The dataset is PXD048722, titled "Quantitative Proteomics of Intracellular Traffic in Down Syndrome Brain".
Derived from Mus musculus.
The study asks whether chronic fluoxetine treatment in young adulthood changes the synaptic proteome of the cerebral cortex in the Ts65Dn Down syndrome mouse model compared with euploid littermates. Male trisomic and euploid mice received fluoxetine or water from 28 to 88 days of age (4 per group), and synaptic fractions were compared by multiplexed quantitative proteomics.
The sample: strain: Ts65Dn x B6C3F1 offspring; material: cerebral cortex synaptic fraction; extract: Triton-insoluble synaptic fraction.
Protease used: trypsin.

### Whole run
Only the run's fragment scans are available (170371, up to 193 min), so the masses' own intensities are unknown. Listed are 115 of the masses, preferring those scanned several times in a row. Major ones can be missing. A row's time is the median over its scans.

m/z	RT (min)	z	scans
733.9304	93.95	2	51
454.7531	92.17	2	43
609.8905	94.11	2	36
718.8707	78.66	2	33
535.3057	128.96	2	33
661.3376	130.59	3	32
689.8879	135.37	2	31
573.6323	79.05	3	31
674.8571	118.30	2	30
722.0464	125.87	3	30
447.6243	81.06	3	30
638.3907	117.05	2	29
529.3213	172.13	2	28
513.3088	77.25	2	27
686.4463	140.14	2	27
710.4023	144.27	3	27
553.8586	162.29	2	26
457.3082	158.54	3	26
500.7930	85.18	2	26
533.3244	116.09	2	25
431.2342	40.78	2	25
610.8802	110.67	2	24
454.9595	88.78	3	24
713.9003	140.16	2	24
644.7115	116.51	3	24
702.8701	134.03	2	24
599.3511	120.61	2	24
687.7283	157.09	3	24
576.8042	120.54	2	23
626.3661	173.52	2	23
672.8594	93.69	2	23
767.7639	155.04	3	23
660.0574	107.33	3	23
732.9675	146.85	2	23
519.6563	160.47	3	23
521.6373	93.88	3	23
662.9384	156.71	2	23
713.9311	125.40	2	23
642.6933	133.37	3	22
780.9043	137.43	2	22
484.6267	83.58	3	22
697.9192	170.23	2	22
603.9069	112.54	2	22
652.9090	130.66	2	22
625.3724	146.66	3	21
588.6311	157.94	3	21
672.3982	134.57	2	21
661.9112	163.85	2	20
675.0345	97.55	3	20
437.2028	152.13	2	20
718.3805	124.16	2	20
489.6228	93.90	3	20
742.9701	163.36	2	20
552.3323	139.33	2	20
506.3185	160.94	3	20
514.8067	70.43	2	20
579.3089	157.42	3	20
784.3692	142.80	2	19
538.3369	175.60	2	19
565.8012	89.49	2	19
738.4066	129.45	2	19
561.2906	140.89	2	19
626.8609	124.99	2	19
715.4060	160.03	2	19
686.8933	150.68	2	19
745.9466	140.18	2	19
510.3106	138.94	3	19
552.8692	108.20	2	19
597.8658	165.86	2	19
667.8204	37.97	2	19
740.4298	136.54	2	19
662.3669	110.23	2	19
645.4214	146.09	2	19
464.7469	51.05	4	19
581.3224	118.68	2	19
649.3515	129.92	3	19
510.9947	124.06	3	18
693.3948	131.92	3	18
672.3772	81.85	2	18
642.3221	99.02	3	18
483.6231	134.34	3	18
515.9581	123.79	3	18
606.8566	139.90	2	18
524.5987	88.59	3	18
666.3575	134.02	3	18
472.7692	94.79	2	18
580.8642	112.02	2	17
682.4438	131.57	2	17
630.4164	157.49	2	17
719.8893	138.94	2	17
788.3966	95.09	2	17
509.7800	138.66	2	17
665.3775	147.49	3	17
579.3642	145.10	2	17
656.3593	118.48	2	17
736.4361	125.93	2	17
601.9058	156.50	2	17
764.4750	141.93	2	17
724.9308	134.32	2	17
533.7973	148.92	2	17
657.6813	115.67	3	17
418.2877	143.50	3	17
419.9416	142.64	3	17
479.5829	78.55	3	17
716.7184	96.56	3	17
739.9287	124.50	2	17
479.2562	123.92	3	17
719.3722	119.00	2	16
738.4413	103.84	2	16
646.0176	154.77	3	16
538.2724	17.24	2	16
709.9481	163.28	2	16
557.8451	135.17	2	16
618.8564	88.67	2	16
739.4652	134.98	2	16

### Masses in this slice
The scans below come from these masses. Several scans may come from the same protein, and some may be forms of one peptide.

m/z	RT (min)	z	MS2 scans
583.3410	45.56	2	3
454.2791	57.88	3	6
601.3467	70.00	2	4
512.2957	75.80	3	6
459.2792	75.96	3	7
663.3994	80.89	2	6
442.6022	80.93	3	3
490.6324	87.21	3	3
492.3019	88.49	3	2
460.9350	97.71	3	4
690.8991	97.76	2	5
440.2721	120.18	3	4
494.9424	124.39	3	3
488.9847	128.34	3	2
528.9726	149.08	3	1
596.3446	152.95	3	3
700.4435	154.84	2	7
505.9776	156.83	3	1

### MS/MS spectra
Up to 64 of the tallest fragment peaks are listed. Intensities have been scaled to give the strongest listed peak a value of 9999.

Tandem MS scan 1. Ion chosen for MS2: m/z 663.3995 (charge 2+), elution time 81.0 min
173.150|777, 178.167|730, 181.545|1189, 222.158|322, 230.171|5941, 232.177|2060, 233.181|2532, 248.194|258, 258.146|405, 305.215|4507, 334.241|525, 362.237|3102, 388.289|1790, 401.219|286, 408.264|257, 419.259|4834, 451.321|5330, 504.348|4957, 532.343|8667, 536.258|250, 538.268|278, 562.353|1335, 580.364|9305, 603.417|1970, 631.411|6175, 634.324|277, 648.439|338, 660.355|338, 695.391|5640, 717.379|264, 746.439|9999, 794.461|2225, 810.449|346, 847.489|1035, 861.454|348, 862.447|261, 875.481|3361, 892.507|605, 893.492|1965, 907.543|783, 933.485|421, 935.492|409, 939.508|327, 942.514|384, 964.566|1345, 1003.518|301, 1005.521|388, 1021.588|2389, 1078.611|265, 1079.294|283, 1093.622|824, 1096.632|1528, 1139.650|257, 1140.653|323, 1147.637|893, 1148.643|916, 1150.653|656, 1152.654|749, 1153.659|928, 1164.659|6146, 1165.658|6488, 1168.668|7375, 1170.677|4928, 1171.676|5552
Putative IDs: {"[TMTpro]-GGLVDEK[TMTpro]": "99%"}
Protein: C-terminal-binding protein 1 (Ctbp1, O88712) (or a close relative)
Explained peaks: 305.215 cleaved tag, 334.241 a1, 362.237 b1, 419.259 b2, 451.321 y1, 504.348 a3, 532.343 b3, 562.353 y2-H2O, 580.364 y2, 603.417 a4, 631.411 b4, 695.391 y3, 746.439 b5, 794.461 y4, 847.489 a6, 875.481 b6, 907.543 y5, 964.566 y6

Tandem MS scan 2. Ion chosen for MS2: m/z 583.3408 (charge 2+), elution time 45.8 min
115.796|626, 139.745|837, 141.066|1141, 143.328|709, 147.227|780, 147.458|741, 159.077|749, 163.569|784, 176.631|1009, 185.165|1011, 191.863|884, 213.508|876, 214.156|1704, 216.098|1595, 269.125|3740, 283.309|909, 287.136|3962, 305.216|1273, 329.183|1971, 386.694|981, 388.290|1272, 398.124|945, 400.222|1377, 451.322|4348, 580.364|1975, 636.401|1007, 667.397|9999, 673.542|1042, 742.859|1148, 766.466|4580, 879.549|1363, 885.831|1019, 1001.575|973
Putative IDs: {"ASQLVSEK[TMTpro]": "99%"}
Protein: Endophilin-A2 (Sh3gl1, Q62419)
Explained peaks: 141.066 b2-H2O, 159.077 b2, 216.098 SQ internal, 269.125 b3-H2O, 287.136 b3, 305.216 cleaved tag, 329.183 SQL internal, 400.222 b4, 451.322 y1, 580.364 y2, 667.397 y3, 766.466 y4, 879.549 y5

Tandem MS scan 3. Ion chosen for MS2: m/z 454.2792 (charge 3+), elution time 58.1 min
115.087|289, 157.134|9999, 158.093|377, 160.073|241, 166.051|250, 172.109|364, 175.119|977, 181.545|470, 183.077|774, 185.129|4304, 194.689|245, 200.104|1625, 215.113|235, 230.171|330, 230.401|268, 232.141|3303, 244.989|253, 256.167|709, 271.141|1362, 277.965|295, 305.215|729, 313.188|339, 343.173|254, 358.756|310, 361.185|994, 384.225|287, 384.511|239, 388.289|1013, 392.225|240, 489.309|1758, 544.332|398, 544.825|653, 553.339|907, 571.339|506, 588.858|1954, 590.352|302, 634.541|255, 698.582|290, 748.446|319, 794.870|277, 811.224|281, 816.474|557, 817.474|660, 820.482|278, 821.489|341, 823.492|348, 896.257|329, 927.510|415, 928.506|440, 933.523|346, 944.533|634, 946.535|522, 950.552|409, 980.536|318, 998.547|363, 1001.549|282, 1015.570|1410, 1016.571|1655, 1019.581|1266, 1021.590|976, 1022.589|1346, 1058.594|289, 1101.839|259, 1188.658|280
Putative IDs: {"ALAQALK[TMTpro]EGR": "99%"}
Protein: C-terminal-binding protein 1 (Ctbp1, O88712) (or a close relative)
Explained peaks: 157.134 a2, 158.093 y1-NH3, 172.109 AQ-CO internal, 175.119 y1, 185.129 b2, 200.104 AQ internal, 215.113 y2-NH3, 232.141 y2, 256.167 b3, 271.141 AQA internal, 305.215 cleaved tag, 313.188 LAQ internal, 343.173 y3-H2O, 361.185 y3, 384.225 b4, 489.309 y6²⁺, 544.332 y7-H2O²⁺, 544.825 y7-NH3²⁺, 553.339 y7²⁺, 588.858 y8²⁺

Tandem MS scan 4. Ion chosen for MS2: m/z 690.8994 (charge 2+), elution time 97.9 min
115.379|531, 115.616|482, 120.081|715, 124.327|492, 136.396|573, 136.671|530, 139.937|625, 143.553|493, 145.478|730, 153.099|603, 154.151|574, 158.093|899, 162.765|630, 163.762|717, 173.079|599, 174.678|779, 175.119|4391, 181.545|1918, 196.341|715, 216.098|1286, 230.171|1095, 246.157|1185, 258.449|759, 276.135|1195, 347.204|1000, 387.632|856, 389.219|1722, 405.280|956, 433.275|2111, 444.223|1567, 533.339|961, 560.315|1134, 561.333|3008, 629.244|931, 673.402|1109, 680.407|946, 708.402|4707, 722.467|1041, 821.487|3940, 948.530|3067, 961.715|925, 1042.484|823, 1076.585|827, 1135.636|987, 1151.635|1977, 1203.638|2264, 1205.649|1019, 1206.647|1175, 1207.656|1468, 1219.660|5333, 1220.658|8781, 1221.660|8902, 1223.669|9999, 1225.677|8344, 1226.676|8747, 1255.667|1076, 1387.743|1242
Putative IDs: {"[TMTpro]-QGAFLVNTAR": "99%"}
Protein: C-terminal-binding protein 1 (Ctbp1, O88712)
Explained peaks: 120.081 immonium F, 158.093 y1-NH3, 175.119 y1, 246.157 y2, 276.135 GAF internal, 347.204 y3, 389.219 GAFL internal, 405.280 a1, 433.275 b1, 444.223 y4-NH3, 533.339 a3, 560.315 y5, 561.333 b3, 673.402 y6, 680.407 a4, 708.402 b4, 821.487 b5, 948.530 y9, 1135.636 b8

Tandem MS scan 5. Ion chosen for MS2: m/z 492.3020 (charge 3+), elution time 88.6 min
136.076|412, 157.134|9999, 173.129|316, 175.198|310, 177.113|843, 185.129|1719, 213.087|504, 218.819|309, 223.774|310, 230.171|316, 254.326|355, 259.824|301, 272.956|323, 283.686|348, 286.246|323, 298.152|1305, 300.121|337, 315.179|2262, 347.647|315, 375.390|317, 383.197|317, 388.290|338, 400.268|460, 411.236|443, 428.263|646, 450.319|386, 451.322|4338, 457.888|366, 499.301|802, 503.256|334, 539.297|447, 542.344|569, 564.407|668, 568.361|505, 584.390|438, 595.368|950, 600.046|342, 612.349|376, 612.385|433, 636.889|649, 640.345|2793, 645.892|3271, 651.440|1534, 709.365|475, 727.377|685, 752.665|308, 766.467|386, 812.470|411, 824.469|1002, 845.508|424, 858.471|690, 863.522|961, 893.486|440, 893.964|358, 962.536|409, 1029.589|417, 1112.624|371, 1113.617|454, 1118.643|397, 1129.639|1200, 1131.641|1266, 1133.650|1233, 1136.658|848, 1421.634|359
Putative IDs: {"AITGRIPDSLK[TMTpro]": "99%"}
Protein: C-terminal-binding protein 1 (Ctbp1, O88712)
Explained peaks: 157.134 a2, 185.129 b2, 213.087 PD internal, 300.121 PDS internal, 315.179 TGR internal, 428.263 ITGR internal, 451.322 y1, 499.301 b5, 564.407 y2, 584.390 a6, 595.368 y8²⁺, 612.385 b6, 636.889 y9-H2O²⁺, 645.892 y9²⁺, 651.440 y3, 766.467 y4, 824.469 b8, 845.508 y5-H2O, 863.522 y5, 893.486 b9-H2O

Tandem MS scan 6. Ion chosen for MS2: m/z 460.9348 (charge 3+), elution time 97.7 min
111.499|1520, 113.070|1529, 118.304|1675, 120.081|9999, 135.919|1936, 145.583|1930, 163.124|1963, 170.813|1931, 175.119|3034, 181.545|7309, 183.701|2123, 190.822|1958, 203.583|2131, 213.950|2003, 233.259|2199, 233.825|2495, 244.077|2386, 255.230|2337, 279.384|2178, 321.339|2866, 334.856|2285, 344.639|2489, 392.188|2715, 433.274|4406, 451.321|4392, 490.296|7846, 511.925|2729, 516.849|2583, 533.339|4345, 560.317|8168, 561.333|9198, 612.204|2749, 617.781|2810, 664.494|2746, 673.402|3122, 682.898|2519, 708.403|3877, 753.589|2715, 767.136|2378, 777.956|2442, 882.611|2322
Same neutral mass as scan 4, at another charge and at about the same time. The peaks in common include that scan's b1, b3, b4, y1, y5 and y6.
Putative IDs: {"[TMTpro]-QGAFLVNTAR": "98%"}
Protein: C-terminal-binding protein 1 (Ctbp1, O88712)
Explained peaks: 120.081 immonium F, 175.119 y1, 433.274 b1, 490.296 b2, 533.339 a3, 560.317 y5, 561.333 b3, 673.402 y6, 708.403 b4

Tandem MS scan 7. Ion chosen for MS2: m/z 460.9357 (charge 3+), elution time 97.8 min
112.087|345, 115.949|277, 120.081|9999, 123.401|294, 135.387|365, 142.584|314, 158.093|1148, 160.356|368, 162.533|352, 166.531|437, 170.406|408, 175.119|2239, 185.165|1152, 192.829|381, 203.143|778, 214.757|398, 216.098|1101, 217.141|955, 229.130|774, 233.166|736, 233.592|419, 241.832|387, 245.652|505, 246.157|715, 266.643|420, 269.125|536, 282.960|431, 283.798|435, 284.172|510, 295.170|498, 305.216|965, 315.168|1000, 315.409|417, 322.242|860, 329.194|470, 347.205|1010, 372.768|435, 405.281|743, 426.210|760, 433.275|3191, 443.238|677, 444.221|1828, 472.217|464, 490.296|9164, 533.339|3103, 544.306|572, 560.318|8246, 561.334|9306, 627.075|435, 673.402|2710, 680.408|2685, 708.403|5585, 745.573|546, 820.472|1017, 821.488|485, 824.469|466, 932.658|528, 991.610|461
The same neutral mass as scan 4, at another charge and at about the same time. Recurring here: scan 4's b3, b4, b5, y1, y2, y3, y5 and y6.
Putative IDs: {"[TMTpro]-QGAFLVNTAR": "99%"}
Protein: C-terminal-binding protein 1 (Ctbp1, O88712)
Explained peaks: 112.087 immonium R-NH3, 120.081 immonium F, 158.093 y1-NH3, 175.119 y1, 216.098 NT internal, 229.130 y2-NH3, 246.157 y2, 305.216 cleaved tag, 315.168 VNT internal, 329.194 y3-H2O, 347.205 y3, 405.281 a1, 433.275 b1, 443.238 y4-H2O, 444.221 y4-NH3, 490.296 b2, 533.339 a3, 544.306 b3-NH3, 560.318 y5, 561.334 b3, 673.402 y6, 680.408 a4, 708.403 b4, 820.472 y7, 821.488 b5

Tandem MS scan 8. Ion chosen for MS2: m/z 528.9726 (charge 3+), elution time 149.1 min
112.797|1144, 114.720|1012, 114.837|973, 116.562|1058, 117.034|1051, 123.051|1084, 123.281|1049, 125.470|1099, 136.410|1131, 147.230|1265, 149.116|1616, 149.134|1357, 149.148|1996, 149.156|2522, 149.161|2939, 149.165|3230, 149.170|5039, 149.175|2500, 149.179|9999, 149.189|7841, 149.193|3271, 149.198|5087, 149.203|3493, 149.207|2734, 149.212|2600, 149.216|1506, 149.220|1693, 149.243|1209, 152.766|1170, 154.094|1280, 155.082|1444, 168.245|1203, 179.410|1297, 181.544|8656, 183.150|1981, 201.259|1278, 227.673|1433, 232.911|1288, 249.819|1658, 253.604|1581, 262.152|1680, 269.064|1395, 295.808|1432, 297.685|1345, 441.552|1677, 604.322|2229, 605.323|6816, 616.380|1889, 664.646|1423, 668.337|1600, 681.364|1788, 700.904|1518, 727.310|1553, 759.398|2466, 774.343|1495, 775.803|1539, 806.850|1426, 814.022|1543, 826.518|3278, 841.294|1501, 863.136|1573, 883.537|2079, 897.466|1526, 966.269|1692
Putative IDs: {"[TMTpro]-AGGDPGPLQLLSR": "90%"}
Protein: E3 ubiquitin-protein ligase MIB2 (Mib2, Q8R516)
Explained peaks: 262.152 y2, 605.323 b4, 616.380 y5, 759.398 b6, 826.518 y7, 883.537 y8

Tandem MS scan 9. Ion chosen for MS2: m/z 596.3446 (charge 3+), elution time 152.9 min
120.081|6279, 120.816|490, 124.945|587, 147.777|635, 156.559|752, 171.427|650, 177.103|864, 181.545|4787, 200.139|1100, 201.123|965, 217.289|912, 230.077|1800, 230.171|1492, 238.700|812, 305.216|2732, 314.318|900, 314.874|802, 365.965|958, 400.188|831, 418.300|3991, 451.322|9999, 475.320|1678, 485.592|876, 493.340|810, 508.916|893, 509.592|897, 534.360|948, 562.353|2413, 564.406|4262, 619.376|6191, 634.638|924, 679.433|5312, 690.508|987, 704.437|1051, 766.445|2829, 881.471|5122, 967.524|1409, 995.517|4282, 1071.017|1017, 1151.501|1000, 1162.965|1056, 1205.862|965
Putative IDs: {"[TMTpro]-IGSGFDNIDIK[TMTpro]": "99%"}
Protein: C-terminal-binding protein 1 (Ctbp1, O88712)
Explained peaks: 120.081 immonium F, 230.077 DN internal, 305.216 cleaved tag, 418.300 b1, 451.322 y1, 475.320 b2, 534.360 a3, 562.353 b3, 564.406 y2, 619.376 b4, 679.433 y3, 766.445 b5, 881.471 b6, 967.524 a7, 995.517 b7

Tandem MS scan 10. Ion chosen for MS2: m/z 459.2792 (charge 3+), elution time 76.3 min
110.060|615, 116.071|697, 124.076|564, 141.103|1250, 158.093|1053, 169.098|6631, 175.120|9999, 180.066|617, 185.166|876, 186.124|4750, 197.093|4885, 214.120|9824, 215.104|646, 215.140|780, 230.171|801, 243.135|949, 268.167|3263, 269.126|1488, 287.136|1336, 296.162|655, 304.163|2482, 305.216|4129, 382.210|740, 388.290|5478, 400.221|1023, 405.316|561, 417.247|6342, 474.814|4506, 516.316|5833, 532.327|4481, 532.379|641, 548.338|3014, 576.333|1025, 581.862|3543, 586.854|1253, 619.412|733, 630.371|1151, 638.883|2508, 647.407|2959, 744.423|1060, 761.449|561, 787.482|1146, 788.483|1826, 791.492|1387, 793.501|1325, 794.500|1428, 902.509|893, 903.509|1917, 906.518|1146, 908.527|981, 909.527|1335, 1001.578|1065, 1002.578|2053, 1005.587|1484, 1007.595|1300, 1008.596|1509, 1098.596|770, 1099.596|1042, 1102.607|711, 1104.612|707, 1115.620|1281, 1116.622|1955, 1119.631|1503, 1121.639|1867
Putative IDs: {"VNVDK[TMTpro]VLER": "99%"}
Protein: Vesicle-associated membrane protein 2 (Vamp2, P63044) (or a close relative)
Explained peaks: 158.093 y1-NH3, 175.120 y1, 186.124 a2, 197.093 b2-NH3, 214.120 b2, 215.104 VD internal, 215.140 LE-CO internal, 243.135 LE internal, 287.136 y2-NH3, 296.162 b3-NH3, 304.163 y2, 305.216 cleaved tag, 400.221 y3-NH3, 417.247 y3, 474.814 y5²⁺, 516.316 y4, 532.327 y6²⁺, 532.379 K[TMTpro]V internal, 548.338 DK[TMTpro] internal, 581.862 y7²⁺, 630.371 y8-NH3²⁺, 638.883 y8²⁺, 647.407 VDK[TMTpro] internal, 761.449 NVDK[TMTpro] internal

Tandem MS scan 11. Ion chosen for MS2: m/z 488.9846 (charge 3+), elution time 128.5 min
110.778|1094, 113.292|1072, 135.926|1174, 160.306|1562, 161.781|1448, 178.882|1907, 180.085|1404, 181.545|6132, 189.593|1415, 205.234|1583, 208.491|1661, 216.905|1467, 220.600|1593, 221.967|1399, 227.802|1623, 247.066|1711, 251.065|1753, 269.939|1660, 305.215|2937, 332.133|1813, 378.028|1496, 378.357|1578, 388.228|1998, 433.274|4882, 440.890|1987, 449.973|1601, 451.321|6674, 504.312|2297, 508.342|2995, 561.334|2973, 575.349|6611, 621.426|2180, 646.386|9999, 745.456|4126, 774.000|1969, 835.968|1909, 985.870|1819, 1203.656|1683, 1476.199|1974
Putative IDs: {"[TMTpro]-AGAAAVVLGK[TMTpro]": "99%"}
Protein: Kelch domain-containing protein 8B (Klhdc8b, Q9D2D9)
Explained peaks: 305.215 cleaved tag, 433.274 b2, 451.321 y1, 504.312 b3, 508.342 y2, 575.349 b4, 621.426 y3, 646.386 b5, 745.456 b6

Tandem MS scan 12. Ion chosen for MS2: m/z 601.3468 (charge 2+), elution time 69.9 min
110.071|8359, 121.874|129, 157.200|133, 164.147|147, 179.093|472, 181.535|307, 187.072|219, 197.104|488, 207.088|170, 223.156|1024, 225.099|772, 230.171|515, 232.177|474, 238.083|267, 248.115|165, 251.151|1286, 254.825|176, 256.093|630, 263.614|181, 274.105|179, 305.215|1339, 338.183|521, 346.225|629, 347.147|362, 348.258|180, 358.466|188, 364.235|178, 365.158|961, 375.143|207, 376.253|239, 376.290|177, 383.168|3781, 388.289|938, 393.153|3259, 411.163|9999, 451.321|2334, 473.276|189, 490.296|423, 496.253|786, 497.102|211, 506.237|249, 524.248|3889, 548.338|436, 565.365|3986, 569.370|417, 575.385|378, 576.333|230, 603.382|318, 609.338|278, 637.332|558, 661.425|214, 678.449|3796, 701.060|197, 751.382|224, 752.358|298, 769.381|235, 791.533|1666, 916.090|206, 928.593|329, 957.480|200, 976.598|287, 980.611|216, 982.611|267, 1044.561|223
Putative IDs: {"[Acetyl]-GSSHLLNK[TMTpro]": "99%"}
Protein: C-terminal-binding protein 1 (Ctbp1, O88712)
Explained peaks: 110.071 immonium H, 187.072 b2, 197.104 SH-CO internal, 207.088 SH-H2O internal, 223.156 HL-CO internal, 225.099 SH internal, 251.151 HL internal, 256.093 b3-H2O, 274.105 b3, 305.215 cleaved tag, 338.183 SHL internal, 364.235 HLL internal, 383.168 a4, 393.153 b4-H2O, 411.163 b4, 451.321 y1, 496.253 a5, 506.237 b5-H2O, 524.248 b5, 548.338 y2-NH3, 565.365 y2, 609.338 a6, 637.332 b6, 661.425 y3-NH3, 678.449 y3, 751.382 b7, 791.533 y4, 928.593 y5

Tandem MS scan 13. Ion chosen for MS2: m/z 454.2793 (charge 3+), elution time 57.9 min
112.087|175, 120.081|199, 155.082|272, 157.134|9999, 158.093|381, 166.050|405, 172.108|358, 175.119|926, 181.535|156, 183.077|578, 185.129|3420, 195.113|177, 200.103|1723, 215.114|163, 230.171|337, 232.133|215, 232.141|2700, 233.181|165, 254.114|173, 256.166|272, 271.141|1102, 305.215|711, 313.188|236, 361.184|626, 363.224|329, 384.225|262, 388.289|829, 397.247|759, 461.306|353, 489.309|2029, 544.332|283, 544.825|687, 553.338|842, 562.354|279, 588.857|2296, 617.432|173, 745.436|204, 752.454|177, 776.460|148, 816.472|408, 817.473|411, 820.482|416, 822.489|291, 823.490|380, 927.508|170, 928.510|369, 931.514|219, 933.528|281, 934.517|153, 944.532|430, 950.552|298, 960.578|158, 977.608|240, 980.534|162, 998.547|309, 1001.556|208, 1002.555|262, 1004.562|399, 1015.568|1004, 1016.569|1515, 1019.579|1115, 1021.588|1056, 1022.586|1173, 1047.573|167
The same precursor as scan 3 and at about the same time. Recurring here: scan 3's b3, b4, y1, y2, y3, y6²⁺, y7²⁺ and y8²⁺.
Putative IDs: {"ALAQALK[TMTpro]EGR": "99%"}
Protein: C-terminal-binding protein 1 (Ctbp1, O88712) (or a close relative)
Explained peaks: 112.087 immonium R-NH3, 157.134 a2, 158.093 y1-NH3, 172.108 AQ-CO internal, 175.119 y1, 185.129 b2, 200.103 AQ internal, 215.114 y2-NH3, 232.141 y2, 256.166 b3, 271.141 AQA internal, 305.215 cleaved tag, 313.188 LAQ internal, 361.184 y3, 384.225 b4, 397.247 y4²⁺, 489.309 y6²⁺, 544.332 y7-H2O²⁺, 544.825 y7-NH3²⁺, 553.338 y7²⁺, 562.354 K[TMTpro]E internal, 588.857 y8²⁺, 617.432 ALK[TMTpro] internal, 776.460 y4-NH3, 960.578 y6-NH3, 977.608 y6

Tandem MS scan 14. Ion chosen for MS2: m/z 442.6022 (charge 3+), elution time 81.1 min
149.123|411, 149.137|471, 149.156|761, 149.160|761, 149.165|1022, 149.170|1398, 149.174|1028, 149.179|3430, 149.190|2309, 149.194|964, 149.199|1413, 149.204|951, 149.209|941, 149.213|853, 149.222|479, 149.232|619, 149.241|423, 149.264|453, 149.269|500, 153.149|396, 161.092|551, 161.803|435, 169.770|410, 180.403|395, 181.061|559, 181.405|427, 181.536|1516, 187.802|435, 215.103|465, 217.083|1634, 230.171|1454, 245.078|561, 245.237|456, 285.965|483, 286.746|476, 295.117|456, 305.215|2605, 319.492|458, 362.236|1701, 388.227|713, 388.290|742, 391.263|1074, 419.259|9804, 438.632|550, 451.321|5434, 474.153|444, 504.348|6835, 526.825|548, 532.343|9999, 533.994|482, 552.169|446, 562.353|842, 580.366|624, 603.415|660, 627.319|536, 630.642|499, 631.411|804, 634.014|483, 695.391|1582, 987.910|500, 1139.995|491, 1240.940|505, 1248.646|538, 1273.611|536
Same neutral mass as scan 1, at another charge and at about the same time. Shared peaks include scan 1's b1, b2, b3, b4, y1, y2 and y3.
Putative IDs: {"[TMTpro]-GGLVDEK[TMTpro]": "99%"}
Protein: C-terminal-binding protein 1 (Ctbp1, O88712) (or a close relative)
Explained peaks: 215.103 VD internal, 217.083 DE-CO internal, 245.078 DE internal, 305.215 cleaved tag, 362.236 b1, 391.263 a2, 419.259 b2, 451.321 y1, 504.348 a3, 532.343 b3, 562.353 y2-H2O, 580.366 y2, 603.415 a4, 631.411 b4, 695.391 y3

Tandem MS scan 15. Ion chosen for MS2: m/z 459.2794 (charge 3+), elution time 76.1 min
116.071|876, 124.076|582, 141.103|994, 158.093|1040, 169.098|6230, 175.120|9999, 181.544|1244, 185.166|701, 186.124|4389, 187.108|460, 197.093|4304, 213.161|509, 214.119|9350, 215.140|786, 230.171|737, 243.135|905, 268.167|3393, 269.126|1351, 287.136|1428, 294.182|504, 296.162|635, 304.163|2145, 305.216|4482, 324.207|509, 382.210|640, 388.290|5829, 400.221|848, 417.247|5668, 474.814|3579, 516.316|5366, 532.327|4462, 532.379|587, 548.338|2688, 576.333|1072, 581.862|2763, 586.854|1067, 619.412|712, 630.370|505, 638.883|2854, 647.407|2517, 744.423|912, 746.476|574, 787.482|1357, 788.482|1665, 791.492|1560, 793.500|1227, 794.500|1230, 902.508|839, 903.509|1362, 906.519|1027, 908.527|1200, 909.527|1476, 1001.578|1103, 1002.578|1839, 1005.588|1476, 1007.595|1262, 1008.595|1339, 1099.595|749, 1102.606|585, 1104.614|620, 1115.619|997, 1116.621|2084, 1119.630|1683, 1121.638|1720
Same precursor as scan 10 and at about the same time. Recurring here: scan 10's y1, y2, y3, y4, y5²⁺, y6²⁺, y7²⁺ and y8²⁺.
Putative IDs: {"VNVDK[TMTpro]VLER": "99%"}
Protein: Vesicle-associated membrane protein 2 (Vamp2, P63044) (or a close relative)
Explained peaks: 158.093 y1-NH3, 175.120 y1, 185.166 VL-CO internal, 186.124 a2, 197.093 b2-NH3, 213.161 VL internal, 214.119 b2, 215.140 LE-CO internal, 243.135 LE internal, 287.136 y2-NH3, 296.162 b3-NH3, 304.163 y2, 305.216 cleaved tag, 400.221 y3-NH3, 417.247 y3, 474.814 y5²⁺, 516.316 y4, 532.327 y6²⁺, 532.379 K[TMTpro]V internal, 548.338 DK[TMTpro] internal, 581.862 y7²⁺, 630.370 y8-NH3²⁺, 638.883 y8²⁺, 647.407 VDK[TMTpro] internal, 746.476 VDK[TMTpro]V internal

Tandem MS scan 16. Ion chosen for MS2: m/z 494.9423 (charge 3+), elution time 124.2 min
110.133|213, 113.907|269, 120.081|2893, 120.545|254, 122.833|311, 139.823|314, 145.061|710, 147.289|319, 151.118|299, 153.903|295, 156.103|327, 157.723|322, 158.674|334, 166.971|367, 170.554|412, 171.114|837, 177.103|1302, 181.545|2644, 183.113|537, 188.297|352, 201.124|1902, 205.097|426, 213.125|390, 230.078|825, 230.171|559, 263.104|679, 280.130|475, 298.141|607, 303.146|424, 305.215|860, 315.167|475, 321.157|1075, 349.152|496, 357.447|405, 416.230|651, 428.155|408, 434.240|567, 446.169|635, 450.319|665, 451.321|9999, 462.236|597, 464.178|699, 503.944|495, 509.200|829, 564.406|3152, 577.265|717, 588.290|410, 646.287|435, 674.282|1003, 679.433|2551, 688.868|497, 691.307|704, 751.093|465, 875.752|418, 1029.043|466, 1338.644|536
Relative to scan 9, this peptide measures about 304.21 Da lighter. Shared peaks include that scan's y1, y2 and y3. Shifted by that mass: scan 9's b2 to 171.114, b4 to 315.167, b5 to 462.236, b6 to 577.265, b7 to 691.307.
Putative IDs: {"IGSGFDNIDIK[TMTpro]": "99%"}
Protein: C-terminal-binding protein 1 (Ctbp1, O88712)
Explained peaks: 120.081 immonium F, 145.061 GS internal, 171.114 b2, 177.103 GF-CO internal, 205.097 GF internal, 230.078 DN internal, 263.104 FD internal, 305.215 cleaved tag, 315.167 b4, 349.152 GSGF internal, 434.240 a5, 451.321 y1, 462.236 b5, 564.406 y2, 577.265 b6, 674.282 b7-NH3, 679.433 y3, 691.307 b7

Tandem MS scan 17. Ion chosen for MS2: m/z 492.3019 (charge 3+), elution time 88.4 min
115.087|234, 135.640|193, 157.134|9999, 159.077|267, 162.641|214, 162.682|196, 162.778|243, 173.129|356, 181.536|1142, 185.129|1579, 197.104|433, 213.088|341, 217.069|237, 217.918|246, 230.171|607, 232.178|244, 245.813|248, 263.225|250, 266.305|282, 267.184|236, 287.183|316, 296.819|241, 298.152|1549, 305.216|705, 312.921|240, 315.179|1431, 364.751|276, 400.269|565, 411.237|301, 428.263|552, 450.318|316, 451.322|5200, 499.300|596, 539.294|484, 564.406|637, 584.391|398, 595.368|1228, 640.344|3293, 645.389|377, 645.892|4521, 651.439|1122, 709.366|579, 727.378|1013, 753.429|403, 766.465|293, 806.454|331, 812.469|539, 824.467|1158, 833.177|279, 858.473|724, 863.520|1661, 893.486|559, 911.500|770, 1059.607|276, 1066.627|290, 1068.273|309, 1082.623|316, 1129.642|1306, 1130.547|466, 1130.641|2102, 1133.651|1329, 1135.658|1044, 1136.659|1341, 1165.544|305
The same precursor as scan 5 and at about the same time. Shared peaks include scan 5's b8, y1, y2, y3, y4, y5, y8²⁺ and y9²⁺.
Putative IDs: {"AITGRIPDSLK[TMTpro]": "99%"}
Protein: C-terminal-binding protein 1 (Ctbp1, O88712)
Explained peaks: 157.134 a2, 159.077 TG internal, 185.129 b2, 213.088 PD internal, 305.216 cleaved tag, 315.179 TGR internal, 428.263 ITGR internal, 451.322 y1, 499.300 b5, 564.406 y2, 595.368 y8²⁺, 645.892 y9²⁺, 651.439 y3, 766.465 y4, 806.454 b8-H2O, 824.467 b8, 863.520 y5, 893.486 b9-H2O, 911.500 b9

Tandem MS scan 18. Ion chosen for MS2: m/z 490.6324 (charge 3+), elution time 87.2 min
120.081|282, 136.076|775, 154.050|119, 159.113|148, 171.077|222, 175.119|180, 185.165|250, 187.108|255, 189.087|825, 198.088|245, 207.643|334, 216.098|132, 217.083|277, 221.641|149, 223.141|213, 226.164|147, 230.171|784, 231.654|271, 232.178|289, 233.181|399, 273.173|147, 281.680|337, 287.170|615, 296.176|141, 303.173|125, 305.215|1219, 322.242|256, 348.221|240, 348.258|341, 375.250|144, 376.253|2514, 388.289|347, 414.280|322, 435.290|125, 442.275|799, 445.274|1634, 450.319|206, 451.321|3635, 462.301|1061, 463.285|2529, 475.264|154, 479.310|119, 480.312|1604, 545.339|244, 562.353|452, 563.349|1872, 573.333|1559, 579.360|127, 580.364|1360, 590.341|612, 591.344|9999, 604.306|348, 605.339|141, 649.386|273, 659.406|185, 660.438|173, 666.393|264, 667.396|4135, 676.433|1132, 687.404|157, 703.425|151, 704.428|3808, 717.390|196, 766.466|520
Compared with scan 2, the neutral mass is about 304.21 Da heavier. Shared peaks include that scan's y1, y2, y3 and y4. Shifted by that mass: that scan's b2 to 463.285, b3 to 591.344, b4 to 704.428.
Putative IDs: {"[TMTpro]-ASQLVSEK[TMTpro]": "99%"}
Protein: Endophilin-A2 (Sh3gl1, Q62419)
Explained peaks: 159.113 VS-CO internal, 187.108 VS internal, 189.087 SE-CO internal, 198.088 SQ-H2O internal, 216.098 SQ internal, 217.083 SE internal, 226.164 y1²⁺, 281.680 y2-H2O²⁺, 305.215 cleaved tag, 348.258 a1, 376.253 b1, 435.290 a2, 445.274 b2-H2O, 451.321 y1, 463.285 b2, 562.353 y2-H2O, 563.349 a3, 573.333 b3-H2O, 580.364 y2, 591.344 b3, 649.386 y3-H2O, 667.396 y3, 676.433 a4, 687.404 b4-NH3, 704.428 b4, 766.466 y4

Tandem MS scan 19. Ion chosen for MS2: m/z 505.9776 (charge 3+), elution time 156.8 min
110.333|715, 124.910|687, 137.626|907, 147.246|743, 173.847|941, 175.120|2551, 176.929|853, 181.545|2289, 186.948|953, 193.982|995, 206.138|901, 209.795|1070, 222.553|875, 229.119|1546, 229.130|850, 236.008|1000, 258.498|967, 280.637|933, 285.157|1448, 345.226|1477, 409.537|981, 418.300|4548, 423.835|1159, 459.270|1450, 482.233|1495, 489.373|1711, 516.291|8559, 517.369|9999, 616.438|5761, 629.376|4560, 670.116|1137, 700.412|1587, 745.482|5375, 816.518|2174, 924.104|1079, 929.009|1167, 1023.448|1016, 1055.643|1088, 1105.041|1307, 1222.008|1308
Putative IDs: {"[TMTpro]-LVVEAALGNVAR": "99%"}
Protein: E3 ubiquitin-protein ligase MIB2 (Mib2, Q8R516)
Explained peaks: 175.120 y1, 229.119 VE internal, 229.130 y2-NH3, 285.157 LGN internal, 345.226 y3, 418.300 b1, 459.270 y4, 489.373 a2, 516.291 y5, 517.369 b2, 616.438 b3, 629.376 y6, 700.412 y7, 745.482 b4, 816.518 b5

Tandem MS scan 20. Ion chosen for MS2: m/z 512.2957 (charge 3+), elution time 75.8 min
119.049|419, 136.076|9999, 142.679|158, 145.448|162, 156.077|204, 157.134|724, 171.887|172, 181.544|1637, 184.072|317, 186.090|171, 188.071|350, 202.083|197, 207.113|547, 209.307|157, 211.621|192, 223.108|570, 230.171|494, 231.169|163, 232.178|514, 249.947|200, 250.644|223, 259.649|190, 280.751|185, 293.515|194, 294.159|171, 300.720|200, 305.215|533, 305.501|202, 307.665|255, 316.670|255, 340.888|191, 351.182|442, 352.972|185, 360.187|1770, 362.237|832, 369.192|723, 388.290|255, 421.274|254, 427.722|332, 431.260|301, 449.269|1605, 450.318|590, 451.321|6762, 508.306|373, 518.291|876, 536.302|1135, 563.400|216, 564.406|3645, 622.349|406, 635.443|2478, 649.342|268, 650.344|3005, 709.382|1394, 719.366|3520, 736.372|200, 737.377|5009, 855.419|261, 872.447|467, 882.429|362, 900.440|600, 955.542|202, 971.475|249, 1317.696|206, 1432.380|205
Putative IDs: {"[TMTpro]-GSSNSYAIK[TMTpro]": "99%"}
Protein: Small ribosomal subunit protein uS7 (Rps5, P97461)
Explained peaks: 136.076 immonium Y, 184.072 SN-H2O internal, 202.083 SN internal, 305.215 cleaved tag, 362.237 b1, 421.274 a2, 431.260 b2-H2O, 449.269 b2, 451.321 y1, 508.306 a3, 518.291 b3-H2O, 536.302 b3, 564.406 y2, 622.349 a4, 635.443 y3, 650.344 b4, 709.382 a5, 719.366 b5-H2O, 737.377 b5, 872.447 a6, 882.429 b6-H2O, 900.440 b6, 971.475 b7

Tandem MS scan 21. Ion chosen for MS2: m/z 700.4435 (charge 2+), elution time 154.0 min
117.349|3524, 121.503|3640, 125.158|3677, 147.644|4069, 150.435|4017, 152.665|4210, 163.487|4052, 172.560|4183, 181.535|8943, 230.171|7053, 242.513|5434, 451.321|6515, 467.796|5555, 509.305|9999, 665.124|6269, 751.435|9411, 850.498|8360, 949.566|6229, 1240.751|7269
Putative IDs: {"[TMTpro]-GFLEVVK[TMTpro]": "95%"}
Protein: E3 ubiquitin-protein ligase MIB2 (Mib2, Q8R516)
Explained peaks: 451.321 y1, 509.305 b2, 751.435 b4, 850.498 b5, 949.566 b6

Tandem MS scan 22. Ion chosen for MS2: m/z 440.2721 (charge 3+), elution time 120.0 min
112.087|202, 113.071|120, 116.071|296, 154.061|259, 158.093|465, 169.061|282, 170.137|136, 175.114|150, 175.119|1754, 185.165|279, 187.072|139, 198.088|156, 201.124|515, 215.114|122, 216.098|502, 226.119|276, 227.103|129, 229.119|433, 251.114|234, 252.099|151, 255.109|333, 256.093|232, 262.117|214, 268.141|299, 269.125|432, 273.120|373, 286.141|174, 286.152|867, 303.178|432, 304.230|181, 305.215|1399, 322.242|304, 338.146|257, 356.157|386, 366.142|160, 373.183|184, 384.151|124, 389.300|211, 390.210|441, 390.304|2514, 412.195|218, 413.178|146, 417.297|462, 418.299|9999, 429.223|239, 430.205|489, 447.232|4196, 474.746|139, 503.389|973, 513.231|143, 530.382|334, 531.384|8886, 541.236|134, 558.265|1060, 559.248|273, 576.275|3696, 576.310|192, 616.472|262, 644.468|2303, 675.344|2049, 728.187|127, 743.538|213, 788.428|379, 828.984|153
Putative IDs: {"[TMTpro]-LLLLTNGDR": "35%"}
Protein: N-acylneuraminate-9-phosphatase (Nanp, Q9CPT3), if the peptide is right
Explained peaks: 112.087 immonium R-NH3, 158.093 y1-NH3, 175.119 y1, 198.088 TN-H2O internal, 216.098 TN internal, 273.120 y2-NH3, 305.215 cleaved tag, 390.304 a1, 418.299 b1, 503.389 a2, 531.384 b2, 616.472 a3, 644.468 b3, 675.344 y6, 788.428 y7

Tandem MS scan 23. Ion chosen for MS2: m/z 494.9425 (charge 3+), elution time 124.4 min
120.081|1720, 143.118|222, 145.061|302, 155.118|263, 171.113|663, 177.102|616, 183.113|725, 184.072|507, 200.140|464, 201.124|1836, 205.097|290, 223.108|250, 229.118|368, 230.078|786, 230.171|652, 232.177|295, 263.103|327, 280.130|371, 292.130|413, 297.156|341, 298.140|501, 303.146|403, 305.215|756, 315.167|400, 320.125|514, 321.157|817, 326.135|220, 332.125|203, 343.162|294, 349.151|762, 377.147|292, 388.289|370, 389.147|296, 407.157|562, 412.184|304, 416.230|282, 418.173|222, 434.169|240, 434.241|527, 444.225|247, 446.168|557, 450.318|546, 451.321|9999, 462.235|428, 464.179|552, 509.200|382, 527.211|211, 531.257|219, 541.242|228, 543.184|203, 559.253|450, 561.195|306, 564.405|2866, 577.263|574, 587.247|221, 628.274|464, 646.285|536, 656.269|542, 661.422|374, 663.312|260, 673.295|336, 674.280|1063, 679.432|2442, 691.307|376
The same precursor as scan 16 and at about the same time. The peaks in common include scan 16's b2, b4, b5, b6, b7, y1, y2 and y3.
Putative IDs: {"IGSGFDNIDIK[TMTpro]": "99%"}
Protein: C-terminal-binding protein 1 (Ctbp1, O88712)
Explained peaks: 120.081 immonium F, 143.118 a2, 145.061 GS internal, 171.113 b2, 177.102 GF-CO internal, 201.124 ID-CO internal, 205.097 GF internal, 229.118 ID internal, 230.078 DN internal, 263.103 FD internal, 292.130 SGF internal, 297.156 b4-H2O, 305.215 cleaved tag, 315.167 b4, 320.125 GFD internal, 343.162 DNI internal, 349.151 GSGF internal, 377.147 FDN internal, 407.157 SGFD internal, 434.169 GFDN internal, 434.241 a5, 444.225 b5-H2O, 451.321 y1, 462.235 b5, 559.253 b6-H2O, 564.405 y2, 577.263 b6, 661.422 y3-H2O, 663.312 a7, 673.295 b7-H2O, 674.280 b7-NH3, 679.432 y3, 691.307 b7

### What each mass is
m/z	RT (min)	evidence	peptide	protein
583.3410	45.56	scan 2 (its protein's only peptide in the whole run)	ASQLVSEK[TMTpro]	Sh3gl1 (rests on one peptide)
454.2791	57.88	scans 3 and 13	ALAQALK[TMTpro]EGR	Ctbp1 (or a close relative)
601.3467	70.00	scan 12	[Acetyl]-GSSHLLNK[TMTpro]	Ctbp1
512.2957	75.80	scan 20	[TMTpro]-GSSNSYAIK[TMTpro]	Rps5
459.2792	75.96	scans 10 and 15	VNVDK[TMTpro]VLER	Vamp2 (or a close relative)
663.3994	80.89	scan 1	[TMTpro]-GGLVDEK[TMTpro]	Ctbp1 (or a close relative)
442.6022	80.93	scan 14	[TMTpro]-GGLVDEK[TMTpro]	Ctbp1 (or a close relative)
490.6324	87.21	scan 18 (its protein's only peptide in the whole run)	[TMTpro]-ASQLVSEK[TMTpro]	Sh3gl1 (rests on one peptide)
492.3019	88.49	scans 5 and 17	AITGRIPDSLK[TMTpro]	Ctbp1
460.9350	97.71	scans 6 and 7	[TMTpro]-QGAFLVNTAR	Ctbp1
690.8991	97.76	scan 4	[TMTpro]-QGAFLVNTAR	Ctbp1
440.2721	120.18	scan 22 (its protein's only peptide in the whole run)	[TMTpro]-LLLLTNGDR (only a guess)	Nanp, if the peptide is right (rests on one peptide)
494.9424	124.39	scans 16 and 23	IGSGFDNIDIK[TMTpro]	Ctbp1
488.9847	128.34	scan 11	[TMTpro]-AGAAAVVLGK[TMTpro]	Klhdc8b
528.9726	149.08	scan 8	[TMTpro]-AGGDPGPLQLLSR	Mib2
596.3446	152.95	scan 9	[TMTpro]-IGSGFDNIDIK[TMTpro]	Ctbp1
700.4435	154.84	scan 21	[TMTpro]-GFLEVVK[TMTpro]	Mib2
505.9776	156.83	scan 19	[TMTpro]-LVVEAALGNVAR	Mib2

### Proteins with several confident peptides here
- Scans 1, 3, 4, 5, 6, 7, 9, 12, 13, 14, 16, 17 and 23: 6 peptides of C-terminal-binding protein 1 (Ctbp1, O88712). These scans cover residues 2-9, 98-108, 257-283 and 338-348 of its 441 residues. 2 of the peptides could also come from a close relative.
- Scans 8, 19 and 21: 3 peptides of E3 ubiquitin-protein ligase MIB2 (Mib2, Q8R516). These scans cover residues 444-455, 558-564 and 738-750 of its 973 residues.